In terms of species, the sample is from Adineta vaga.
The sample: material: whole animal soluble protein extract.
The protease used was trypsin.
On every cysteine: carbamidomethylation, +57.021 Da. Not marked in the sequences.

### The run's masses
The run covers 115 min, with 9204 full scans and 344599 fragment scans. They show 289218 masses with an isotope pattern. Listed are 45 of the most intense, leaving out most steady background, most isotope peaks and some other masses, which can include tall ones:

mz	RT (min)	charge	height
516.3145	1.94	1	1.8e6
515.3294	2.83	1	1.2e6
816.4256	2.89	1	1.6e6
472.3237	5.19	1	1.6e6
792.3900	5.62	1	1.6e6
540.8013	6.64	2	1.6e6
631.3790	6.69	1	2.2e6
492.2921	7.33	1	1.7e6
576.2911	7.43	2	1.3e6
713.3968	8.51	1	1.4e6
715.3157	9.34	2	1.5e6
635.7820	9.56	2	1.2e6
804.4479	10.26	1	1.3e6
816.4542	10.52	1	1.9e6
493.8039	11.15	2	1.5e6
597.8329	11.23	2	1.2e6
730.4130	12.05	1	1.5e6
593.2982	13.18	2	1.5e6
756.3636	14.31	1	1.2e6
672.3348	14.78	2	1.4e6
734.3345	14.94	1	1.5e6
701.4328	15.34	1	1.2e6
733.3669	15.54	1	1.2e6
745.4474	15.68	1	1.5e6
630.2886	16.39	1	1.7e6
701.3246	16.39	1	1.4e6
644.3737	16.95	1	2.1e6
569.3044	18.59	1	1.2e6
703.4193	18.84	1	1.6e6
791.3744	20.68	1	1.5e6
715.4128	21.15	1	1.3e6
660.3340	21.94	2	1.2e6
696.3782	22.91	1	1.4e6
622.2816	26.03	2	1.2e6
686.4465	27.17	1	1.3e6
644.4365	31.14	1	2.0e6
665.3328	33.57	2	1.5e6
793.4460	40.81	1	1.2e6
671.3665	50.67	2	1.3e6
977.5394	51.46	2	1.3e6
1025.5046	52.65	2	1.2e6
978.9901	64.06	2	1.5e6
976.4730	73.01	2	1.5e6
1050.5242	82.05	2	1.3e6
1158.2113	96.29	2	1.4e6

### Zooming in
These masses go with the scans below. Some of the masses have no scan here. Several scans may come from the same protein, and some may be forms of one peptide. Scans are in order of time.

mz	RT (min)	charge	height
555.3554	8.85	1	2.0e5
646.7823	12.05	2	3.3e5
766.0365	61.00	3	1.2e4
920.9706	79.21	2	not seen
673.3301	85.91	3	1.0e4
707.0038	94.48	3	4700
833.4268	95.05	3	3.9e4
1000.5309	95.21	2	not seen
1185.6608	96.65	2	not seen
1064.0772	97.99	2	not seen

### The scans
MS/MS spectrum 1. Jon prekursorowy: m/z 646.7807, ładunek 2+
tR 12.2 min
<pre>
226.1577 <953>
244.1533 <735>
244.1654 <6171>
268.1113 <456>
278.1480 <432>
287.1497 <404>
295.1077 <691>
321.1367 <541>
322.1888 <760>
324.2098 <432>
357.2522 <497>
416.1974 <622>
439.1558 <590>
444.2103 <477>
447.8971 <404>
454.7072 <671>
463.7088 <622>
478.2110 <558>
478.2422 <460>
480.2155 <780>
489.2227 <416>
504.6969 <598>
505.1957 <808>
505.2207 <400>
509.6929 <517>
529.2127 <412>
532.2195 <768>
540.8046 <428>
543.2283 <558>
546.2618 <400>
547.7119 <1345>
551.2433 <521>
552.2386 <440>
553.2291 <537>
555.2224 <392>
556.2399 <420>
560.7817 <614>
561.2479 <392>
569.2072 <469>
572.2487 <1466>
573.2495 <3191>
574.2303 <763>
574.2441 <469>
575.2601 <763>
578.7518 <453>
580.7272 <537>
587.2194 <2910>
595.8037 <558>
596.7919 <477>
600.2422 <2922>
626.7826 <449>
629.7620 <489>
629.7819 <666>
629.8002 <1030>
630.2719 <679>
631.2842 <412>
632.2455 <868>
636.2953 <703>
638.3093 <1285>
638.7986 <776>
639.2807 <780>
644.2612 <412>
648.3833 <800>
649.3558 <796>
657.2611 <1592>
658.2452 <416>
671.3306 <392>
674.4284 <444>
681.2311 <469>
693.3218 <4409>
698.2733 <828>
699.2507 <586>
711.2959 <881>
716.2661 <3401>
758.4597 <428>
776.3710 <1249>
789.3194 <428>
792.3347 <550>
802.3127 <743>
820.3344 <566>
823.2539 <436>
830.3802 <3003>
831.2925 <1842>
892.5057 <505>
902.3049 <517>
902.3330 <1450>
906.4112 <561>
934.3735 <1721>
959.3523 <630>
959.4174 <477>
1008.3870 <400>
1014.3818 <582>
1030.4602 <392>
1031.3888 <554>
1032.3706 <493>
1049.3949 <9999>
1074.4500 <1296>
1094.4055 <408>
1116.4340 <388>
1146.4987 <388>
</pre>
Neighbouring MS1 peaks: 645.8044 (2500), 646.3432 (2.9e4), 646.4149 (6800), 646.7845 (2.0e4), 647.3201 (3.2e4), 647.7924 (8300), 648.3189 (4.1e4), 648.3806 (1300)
Top hit: FADEHGYNDPK, probability 0.99
Protein: EF-hand domain-containing protein (EDS130_LOCUS4129, A0A814SHG9, Adineta ricciae)
Peak annotations: 1049.3949 b9 | 244.1654 y2 | 693.3218 y6 | 573.2495 y10^2+ | 830.3802 y7 | 600.2422 b5 | 934.3735 b8 | 657.2611 b6 | 572.2487 a5 | 1074.4500 y9 | 226.1577 y2-18 | 480.2155 y8^2+ | 802.3127 b7-18 | 636.2953 y5 | 439.1558 int(DEHG) | 820.3344 b7 | 1031.3888 b9-18 | 792.3347 a7 | 1032.3706 b9-17 | 959.4174 y8 | 529.2127 y9-17^2+

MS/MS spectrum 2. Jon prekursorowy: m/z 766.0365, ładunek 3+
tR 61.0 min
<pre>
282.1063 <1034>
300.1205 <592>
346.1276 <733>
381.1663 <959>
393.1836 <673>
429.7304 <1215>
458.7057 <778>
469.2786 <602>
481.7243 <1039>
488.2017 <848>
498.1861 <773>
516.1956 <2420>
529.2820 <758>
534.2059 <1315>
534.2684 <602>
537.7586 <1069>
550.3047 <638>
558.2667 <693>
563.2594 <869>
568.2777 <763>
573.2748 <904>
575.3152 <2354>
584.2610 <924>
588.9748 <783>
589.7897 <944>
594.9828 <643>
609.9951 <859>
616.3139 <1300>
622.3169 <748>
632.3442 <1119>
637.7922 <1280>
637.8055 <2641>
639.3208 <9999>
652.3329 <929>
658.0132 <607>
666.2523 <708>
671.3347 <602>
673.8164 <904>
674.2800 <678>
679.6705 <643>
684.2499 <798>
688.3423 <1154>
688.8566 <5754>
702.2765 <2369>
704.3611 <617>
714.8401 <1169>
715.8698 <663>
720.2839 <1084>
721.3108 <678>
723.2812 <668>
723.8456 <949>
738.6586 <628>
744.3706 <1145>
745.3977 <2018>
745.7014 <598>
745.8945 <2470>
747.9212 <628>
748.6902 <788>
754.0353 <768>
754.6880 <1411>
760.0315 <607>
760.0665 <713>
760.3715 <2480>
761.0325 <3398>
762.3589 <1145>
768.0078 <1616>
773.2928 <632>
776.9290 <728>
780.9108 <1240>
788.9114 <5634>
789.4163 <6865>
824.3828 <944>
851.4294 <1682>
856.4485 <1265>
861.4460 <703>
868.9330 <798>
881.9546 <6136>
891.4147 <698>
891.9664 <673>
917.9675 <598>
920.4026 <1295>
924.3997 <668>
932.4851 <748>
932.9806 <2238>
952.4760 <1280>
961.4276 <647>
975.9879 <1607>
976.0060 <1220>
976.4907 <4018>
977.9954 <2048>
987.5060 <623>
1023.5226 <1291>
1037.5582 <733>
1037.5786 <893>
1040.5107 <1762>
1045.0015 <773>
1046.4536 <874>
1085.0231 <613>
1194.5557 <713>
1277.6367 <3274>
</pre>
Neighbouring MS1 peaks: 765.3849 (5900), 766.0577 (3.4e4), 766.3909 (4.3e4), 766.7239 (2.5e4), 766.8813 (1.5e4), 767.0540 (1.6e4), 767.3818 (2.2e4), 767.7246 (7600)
Top hit: NPDHVGGFHLAQATFEGIETR, probability 0.90
Protein: EF-hand domain-containing protein (EDS130_LOCUS4129, A0A814SHG9, Adineta ricciae)
Peak annotations: 976.4907 y18-18^2+ | 760.3715 precursor-17^3+ | 575.3152 y5 | 851.4294 y7 | 1023.5226 y9 | 952.4760 y8 | 714.8401 b14-17^2+ | 537.7586 b10^2+ | 824.3828 b8 | 573.2748 b11^2+ | 563.2594 b5 | 961.4276 b9 | 704.3611 y6 | 760.0315 precursor-18^3+

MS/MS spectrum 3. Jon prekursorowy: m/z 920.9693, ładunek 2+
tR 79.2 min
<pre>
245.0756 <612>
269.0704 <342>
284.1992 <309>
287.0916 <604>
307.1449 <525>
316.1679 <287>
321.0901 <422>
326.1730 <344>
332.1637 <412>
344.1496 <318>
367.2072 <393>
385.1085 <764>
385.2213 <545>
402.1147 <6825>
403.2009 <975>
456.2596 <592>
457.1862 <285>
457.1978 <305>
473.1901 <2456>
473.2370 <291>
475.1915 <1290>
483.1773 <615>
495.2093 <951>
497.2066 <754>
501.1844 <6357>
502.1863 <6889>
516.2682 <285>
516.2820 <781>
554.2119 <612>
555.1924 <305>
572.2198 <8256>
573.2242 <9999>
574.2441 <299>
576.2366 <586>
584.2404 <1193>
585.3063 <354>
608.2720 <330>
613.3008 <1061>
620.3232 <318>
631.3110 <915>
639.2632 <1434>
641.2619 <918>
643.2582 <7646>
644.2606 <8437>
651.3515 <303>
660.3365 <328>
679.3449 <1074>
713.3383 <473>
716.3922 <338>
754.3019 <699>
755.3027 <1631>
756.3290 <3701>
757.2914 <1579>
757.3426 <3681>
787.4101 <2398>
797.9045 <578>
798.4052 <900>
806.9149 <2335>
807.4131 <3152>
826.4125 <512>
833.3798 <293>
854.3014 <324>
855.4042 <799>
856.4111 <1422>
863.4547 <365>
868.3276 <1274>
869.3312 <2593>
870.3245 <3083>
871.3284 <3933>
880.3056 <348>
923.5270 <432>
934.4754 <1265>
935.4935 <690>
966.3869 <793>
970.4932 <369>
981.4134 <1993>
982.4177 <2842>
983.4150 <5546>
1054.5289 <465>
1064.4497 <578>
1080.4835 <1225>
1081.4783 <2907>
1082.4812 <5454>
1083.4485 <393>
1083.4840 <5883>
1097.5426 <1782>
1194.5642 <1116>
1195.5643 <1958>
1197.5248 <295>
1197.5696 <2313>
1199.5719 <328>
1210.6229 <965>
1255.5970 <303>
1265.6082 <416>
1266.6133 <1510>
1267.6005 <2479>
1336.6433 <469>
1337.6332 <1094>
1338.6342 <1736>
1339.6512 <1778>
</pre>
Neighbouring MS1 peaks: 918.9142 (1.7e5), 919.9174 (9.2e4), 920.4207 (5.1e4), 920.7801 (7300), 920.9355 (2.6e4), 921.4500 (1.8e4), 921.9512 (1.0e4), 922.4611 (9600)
Top hit: DIPFSAIYFPAYAHTK, probability 0.90
Protein: EF-hand domain-containing protein (EDS130_LOCUS4129, A0A814SHG9, Adineta ricciae)
Peak annotations: 807.4131 y14^2+ isotope | 787.4101 y7 | 806.9149 y14^2+ | 1097.5426 y9 | 934.4754 y8 | 613.3008 b6-18 | 1210.6229 y10 | 631.3110 b6 | 798.4052 y14-17^2+ | 456.2596 y4 | 797.9045 y14-18^2+ | 385.2213 y3 | 1054.5289 b9 | 367.2072 y3-18 | 863.4547 y15^2+ | 326.1730 b3 | 473.2370 b4

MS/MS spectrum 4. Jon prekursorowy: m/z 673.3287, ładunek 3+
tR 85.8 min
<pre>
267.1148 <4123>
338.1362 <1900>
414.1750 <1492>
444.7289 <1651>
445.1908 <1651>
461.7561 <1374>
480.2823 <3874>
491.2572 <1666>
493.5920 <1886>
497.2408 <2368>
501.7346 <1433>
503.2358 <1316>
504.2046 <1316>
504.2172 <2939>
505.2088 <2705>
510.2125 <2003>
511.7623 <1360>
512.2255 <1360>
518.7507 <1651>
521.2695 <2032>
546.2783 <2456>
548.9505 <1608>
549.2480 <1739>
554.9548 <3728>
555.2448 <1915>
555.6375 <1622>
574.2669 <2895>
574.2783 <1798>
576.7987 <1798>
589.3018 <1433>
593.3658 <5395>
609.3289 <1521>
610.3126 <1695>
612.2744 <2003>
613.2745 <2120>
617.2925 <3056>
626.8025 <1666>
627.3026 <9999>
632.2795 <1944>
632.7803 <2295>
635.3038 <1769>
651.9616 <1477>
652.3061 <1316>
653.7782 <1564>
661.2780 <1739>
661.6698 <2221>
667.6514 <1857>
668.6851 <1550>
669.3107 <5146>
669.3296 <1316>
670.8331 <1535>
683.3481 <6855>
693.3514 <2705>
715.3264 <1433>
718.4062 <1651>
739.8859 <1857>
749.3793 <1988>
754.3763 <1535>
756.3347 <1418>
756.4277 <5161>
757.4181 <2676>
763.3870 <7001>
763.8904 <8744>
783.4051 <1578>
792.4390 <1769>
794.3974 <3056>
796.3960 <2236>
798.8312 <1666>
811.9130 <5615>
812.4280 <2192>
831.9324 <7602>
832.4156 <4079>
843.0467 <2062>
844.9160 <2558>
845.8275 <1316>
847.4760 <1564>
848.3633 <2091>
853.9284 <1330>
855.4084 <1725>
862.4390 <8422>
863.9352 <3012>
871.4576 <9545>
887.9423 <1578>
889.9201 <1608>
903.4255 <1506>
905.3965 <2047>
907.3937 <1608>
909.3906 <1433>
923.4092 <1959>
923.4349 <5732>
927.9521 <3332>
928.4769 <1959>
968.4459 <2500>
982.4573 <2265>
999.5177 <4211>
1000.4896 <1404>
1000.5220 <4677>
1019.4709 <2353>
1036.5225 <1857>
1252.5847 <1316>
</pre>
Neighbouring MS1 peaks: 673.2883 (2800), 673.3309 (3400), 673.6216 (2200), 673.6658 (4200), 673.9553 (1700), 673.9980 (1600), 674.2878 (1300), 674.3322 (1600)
Top hit: YMTPHEFLQDYLGYLK, probability 0.99
Protein: EF-hand domain-containing protein (EDS130_LOCUS4129, A0A814SHG9, Adineta ricciae)
Peak annotations: 871.4576 y7 | 763.8904 y12^2+ isotope | 862.4390 y14^2+ | 763.3870 y12^2+ | 811.9130 y13^2+ | 593.3658 y5 | 756.4277 y6 | 1000.5220 y8 isotope | 999.5177 y8 | 267.1148 a2 | 480.2823 y4 | 927.9521 y15^2+ | 574.2669 b9^2+ | 497.2408 int(YLGY) | 1019.4709 b8 | 667.6514 precursor-17^3+ | 491.2572 y8-18^2+ | 754.3763 y12-18^2+ | 414.1750 int(HEF) | 853.9284 y14-17^2+

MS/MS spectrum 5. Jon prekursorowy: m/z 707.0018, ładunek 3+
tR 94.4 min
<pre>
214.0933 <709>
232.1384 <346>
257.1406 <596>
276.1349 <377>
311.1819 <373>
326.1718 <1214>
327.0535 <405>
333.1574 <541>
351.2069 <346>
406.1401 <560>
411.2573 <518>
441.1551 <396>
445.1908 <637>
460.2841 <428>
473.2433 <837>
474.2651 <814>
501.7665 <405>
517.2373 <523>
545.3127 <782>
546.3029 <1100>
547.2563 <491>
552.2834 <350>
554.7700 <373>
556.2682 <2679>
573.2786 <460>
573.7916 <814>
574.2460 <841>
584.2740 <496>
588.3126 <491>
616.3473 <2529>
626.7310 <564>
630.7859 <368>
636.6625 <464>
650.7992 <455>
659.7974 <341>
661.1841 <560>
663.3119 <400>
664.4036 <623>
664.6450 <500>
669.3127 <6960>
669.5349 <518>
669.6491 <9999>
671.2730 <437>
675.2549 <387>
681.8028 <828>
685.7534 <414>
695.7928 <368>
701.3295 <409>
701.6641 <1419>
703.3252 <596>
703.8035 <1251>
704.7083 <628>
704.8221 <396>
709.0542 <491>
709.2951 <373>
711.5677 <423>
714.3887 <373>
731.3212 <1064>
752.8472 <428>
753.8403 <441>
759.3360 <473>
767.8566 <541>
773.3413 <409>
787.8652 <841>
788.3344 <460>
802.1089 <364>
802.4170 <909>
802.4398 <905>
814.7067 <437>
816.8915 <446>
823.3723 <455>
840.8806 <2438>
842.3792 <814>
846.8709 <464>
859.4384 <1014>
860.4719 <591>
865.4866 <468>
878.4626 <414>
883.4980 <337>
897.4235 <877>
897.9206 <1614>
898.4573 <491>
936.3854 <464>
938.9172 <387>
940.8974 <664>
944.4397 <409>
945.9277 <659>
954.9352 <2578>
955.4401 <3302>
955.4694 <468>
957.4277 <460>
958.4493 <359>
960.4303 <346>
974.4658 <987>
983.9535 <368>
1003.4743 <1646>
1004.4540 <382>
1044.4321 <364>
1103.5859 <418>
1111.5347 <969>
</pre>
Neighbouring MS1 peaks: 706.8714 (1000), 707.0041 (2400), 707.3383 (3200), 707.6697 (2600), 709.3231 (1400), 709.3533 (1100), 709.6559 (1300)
Top hit: unknown

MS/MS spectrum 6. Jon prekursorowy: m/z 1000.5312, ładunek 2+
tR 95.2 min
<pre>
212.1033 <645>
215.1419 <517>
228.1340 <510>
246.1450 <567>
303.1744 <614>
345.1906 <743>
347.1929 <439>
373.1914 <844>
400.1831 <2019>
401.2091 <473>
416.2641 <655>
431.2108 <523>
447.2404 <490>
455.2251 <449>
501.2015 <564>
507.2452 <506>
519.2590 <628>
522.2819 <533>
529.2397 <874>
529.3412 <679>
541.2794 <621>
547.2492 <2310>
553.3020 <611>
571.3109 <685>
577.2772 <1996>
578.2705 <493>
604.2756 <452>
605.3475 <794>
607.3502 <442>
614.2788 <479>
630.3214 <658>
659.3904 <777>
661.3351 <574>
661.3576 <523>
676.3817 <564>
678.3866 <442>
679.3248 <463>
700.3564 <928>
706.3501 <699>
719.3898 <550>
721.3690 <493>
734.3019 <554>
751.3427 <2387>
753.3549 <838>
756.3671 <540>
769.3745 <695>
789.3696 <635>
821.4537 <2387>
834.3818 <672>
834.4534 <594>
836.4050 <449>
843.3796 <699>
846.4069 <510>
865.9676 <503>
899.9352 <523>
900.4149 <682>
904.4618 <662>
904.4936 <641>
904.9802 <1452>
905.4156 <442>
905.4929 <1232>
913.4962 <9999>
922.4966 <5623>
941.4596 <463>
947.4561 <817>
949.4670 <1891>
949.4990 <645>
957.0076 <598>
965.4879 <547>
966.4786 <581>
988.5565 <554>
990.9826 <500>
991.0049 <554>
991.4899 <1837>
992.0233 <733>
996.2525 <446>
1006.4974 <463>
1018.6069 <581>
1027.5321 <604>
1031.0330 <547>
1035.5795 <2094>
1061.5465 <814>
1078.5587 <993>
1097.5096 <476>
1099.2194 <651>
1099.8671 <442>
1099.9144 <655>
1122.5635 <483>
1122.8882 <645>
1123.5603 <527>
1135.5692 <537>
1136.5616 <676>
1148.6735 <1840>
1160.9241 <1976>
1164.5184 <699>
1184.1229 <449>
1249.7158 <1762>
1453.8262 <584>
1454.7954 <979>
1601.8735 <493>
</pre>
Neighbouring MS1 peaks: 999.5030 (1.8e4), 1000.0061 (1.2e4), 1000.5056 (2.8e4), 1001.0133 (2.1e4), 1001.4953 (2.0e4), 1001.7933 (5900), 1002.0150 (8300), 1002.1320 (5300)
Top hit: SSPQFGFTLLTYELLQR, probability 0.99
Protein: EF-hand domain-containing protein (EDS130_LOCUS4129, A0A814SHG9, Adineta ricciae)
Peak annotations: 913.4962 y15^2+ | 922.4966 y7 | 751.3427 b7 | 821.4537 y6 | 547.2492 b5 | 1035.5795 y8 | 400.1831 b4 | 577.2772 int(PQFGF) | 1148.6735 y9 | 1249.7158 y10 | 904.9802 y15-17^2+ | 1078.5587 b10 | 529.2397 b5-18 | 947.4561 b9-18 | 1061.5465 b10-17 | 992.0233 precursor-17^2+ | 529.3412 y4 | 834.3818 b8-18 | 416.2641 y3 | 904.4936 y7-18 | 519.2590 a5 | 303.1744 y2 | 957.0076 y16^2+ | 1453.8262 y12 | 734.3019 b7-17 | 965.4879 b9 | 507.2452 int(LTYE) | 604.2756 b6
Probably mixed in: VTIEGAEYWDSAASLMVR, 2+, precursor 999.49. Ions: 571.3109 b6 | 605.3475 y5 | 676.3817 y6 | 700.3564 b7 | 834.4534 y8 | 1164.5184 b10

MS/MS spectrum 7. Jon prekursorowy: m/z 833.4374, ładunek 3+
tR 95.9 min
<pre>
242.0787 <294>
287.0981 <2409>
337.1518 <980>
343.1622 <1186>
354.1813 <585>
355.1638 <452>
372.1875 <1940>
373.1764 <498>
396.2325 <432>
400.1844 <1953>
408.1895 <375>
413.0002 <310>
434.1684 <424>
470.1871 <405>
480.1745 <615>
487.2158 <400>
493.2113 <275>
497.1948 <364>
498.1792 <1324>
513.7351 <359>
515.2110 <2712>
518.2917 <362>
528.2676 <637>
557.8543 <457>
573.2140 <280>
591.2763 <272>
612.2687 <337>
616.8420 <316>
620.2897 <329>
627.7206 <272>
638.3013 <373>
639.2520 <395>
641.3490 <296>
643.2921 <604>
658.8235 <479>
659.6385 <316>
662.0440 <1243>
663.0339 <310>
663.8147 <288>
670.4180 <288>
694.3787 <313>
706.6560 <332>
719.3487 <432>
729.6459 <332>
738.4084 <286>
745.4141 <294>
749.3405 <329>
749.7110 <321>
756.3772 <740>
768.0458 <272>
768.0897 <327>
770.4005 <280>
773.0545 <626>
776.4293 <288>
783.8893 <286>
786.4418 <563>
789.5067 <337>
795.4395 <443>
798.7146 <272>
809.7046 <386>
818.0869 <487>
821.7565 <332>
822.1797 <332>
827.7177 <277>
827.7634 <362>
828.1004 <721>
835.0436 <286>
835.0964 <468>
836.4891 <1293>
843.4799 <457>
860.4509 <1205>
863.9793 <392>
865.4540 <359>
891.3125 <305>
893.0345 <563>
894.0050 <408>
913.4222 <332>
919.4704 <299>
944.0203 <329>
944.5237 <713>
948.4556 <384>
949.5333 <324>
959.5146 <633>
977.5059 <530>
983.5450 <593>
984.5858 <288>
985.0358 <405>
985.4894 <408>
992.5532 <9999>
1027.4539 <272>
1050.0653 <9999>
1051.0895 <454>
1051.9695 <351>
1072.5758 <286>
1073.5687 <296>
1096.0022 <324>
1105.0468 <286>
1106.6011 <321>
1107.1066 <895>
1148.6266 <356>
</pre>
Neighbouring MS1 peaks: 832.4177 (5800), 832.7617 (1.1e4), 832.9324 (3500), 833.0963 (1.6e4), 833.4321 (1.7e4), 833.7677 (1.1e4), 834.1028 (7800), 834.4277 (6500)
Top hit: GDNIDPTTLDILSALVDLNKDQK, probability 0.90
Protein: a variant or close relative of EF-hand domain-containing protein (EDS130_LOCUS4129, A0A814SHG9, Adineta ricciae)
Peak annotations: 992.5532 y18^2+ | 1050.0653 y19^2+ | 515.2110 b5 | 287.0981 b3 | 400.1844 b4 | 372.1875 y3-18 | 498.1792 b5-17 | 860.4509 y7 | 343.1622 int(DNI) | 828.1004 precursor-17^3+ isotope | 944.5237 y17^2+ isotope | 528.2676 int(PTTLD) | 959.5146 y8 | 983.5450 y18-18^2+ | 786.4418 y14^2+ | 373.1764 y3-17 | 487.2158 a5 | 497.1948 b5-18 | 518.2917 y4 | 827.7634 precursor-17^3+ | 612.2687 b6 | 944.0203 y17^2+ | 1106.6011 y20^2+ | 641.3490 int(PTTLDI) | 745.4141 y6

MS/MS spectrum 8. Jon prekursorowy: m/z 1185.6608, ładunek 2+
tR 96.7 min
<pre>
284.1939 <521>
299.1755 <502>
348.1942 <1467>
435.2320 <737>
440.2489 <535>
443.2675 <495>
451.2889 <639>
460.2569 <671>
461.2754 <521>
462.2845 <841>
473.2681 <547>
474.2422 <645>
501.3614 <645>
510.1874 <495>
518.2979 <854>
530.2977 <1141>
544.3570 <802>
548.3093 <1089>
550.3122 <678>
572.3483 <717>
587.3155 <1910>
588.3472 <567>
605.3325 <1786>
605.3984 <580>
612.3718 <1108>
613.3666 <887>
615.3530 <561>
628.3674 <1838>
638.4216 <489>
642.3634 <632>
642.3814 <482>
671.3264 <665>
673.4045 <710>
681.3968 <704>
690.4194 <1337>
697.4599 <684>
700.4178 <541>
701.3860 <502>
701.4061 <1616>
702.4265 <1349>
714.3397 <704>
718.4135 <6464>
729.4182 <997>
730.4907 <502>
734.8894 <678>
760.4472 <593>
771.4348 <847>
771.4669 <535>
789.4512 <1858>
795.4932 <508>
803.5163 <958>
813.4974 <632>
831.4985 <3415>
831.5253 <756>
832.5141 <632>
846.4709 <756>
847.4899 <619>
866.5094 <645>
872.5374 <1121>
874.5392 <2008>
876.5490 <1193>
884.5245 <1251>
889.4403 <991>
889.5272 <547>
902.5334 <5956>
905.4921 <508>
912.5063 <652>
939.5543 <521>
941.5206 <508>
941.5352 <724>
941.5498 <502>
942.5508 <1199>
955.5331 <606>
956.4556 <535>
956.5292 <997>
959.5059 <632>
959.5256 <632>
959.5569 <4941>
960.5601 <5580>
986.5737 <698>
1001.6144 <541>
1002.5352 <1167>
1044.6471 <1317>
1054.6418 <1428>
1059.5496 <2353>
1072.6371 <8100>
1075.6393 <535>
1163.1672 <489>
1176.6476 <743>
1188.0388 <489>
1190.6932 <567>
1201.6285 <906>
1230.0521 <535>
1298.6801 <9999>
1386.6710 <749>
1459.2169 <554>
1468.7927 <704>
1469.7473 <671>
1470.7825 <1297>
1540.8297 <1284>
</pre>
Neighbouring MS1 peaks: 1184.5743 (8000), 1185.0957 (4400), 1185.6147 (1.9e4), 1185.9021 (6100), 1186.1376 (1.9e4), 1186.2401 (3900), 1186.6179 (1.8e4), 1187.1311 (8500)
Top hit: SLFISGLLAGIPAAGLCTPADVVK, probability 0.99
Protein: EF-hand domain-containing protein (EDS130_LOCUS4129, A0A814SHG9, Adineta ricciae)
Peak annotations: 1298.6801 y13 | 1072.6371 b11 | 718.4135 b7 | 902.5334 b9 | 960.5601 b10 isotope | 959.5569 b10 | 831.4985 b8 | 1059.5496 y10 | 874.5392 a9 | 587.3155 b6-18 | 628.3674 y6 | 605.3325 b6 | 348.1942 b3 | 1054.6418 b11-18 | 690.4194 a7 | 1044.6471 a11 | 884.5245 b9-18 | 1002.5352 y9 | 530.2977 b5-18 | 548.3093 b5 | 729.4182 y7 | 889.4403 y8 | 1201.6285 y12 | 1176.6476 precursor-18^2+ | 1468.7927 y15 | 734.8894 y15^2+ | 813.4974 b8-18 | 955.5331 y20^2+ | 461.2754 b4 | 941.5498 b10-18 | 443.2675 b4-18

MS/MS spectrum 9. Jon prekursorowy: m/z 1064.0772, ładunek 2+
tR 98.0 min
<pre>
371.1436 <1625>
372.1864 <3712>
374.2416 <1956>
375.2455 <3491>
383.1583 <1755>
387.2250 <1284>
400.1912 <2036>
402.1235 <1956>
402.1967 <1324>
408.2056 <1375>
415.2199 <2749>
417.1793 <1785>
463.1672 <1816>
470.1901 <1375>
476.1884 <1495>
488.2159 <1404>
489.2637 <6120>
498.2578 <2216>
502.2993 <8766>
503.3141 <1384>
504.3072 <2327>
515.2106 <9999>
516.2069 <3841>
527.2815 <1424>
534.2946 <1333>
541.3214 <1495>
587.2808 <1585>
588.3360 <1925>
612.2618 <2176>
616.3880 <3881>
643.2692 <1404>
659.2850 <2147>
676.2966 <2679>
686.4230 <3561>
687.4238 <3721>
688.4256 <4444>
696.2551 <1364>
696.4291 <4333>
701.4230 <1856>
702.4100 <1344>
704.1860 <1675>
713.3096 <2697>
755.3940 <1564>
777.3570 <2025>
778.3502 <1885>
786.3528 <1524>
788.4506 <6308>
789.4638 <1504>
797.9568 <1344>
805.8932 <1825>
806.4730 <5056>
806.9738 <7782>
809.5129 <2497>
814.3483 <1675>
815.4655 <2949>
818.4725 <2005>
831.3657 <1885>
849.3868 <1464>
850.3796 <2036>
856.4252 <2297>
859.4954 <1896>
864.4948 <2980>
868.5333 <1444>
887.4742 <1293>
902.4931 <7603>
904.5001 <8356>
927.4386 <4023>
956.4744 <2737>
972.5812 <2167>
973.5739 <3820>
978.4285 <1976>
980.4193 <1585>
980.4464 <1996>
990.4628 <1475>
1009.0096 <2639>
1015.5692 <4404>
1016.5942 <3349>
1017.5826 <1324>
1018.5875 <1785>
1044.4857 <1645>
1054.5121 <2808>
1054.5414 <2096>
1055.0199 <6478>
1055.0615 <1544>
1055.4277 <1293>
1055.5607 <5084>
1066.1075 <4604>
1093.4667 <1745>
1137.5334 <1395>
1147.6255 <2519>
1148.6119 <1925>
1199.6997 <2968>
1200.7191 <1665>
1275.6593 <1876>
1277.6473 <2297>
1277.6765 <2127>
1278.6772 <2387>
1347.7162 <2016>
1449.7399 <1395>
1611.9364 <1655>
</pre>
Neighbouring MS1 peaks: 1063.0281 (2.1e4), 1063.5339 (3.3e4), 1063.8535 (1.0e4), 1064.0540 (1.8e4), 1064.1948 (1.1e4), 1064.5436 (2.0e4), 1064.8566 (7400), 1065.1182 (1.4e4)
Top hit: GDNIDPTTLNILASLVDLNK with an M+1 precursor, probability 0.90
Protein: EF-hand domain-containing protein (OKA104_LOCUS2863, A0A813TCN2, Adineta steineri)
Peak annotations: 515.2106 b5 | 806.9738 y15^2+ isotope | 788.4506 y7 | 489.2637 y4 | 1055.5607 precursor-17^2+ isotope | 806.4730 y15^2+ | 927.4386 b9 | 1199.6997 y11 | 415.2199 int(SLVD) | 713.3096 b7 | 612.2618 b6 | 972.5812 y9 | 374.2416 y3 | 588.3360 y5 | 859.4954 y8 | 701.4230 y6 | 383.1583 b4-17 | 814.3483 b8 | 1611.9364 y15 | 1055.0615 precursor-17^2+ | 527.2815 int(PTTLN) | 1137.5334 b11-17 | 797.9568 y15-17^2+

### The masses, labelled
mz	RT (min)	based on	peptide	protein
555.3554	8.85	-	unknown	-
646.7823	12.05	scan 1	FADEHGYNDPK	EF-hand domain-containing protein (A0A814SHG9)
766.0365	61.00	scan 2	NPDHVGGFHLAQATFEGIETR	EF-hand domain-containing protein (A0A814SHG9)
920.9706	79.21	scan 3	DIPFSAIYFPAYAHTK	EF-hand domain-containing protein (A0A814SHG9)
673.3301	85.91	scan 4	YMTPHEFLQDYLGYLK	EF-hand domain-containing protein (A0A814SHG9)
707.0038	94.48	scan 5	unknown	-
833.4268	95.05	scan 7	GDNIDPTTLDILSALVDLNKDQK	a variant or close relative of EF-hand domain-containing protein (A0A814SHG9)
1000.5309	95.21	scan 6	SSPQFGFTLLTYELLQR	EF-hand domain-containing protein (A0A814SHG9)
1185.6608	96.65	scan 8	SLFISGLLAGIPAAGLCTPADVVK	EF-hand domain-containing protein (A0A814SHG9)
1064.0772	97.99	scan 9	GDNIDPTTLNILASLVDLNK with an M+1 precursor	EF-hand domain-containing protein (A0A813TCN2)

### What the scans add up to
- Scans 1, 2, 3, 4, 6, 7 and 8: 7 peptides of EF-hand domain-containing protein (EDS130_LOCUS4129, A0A814SHG9, Adineta ricciae) or of its close relatives.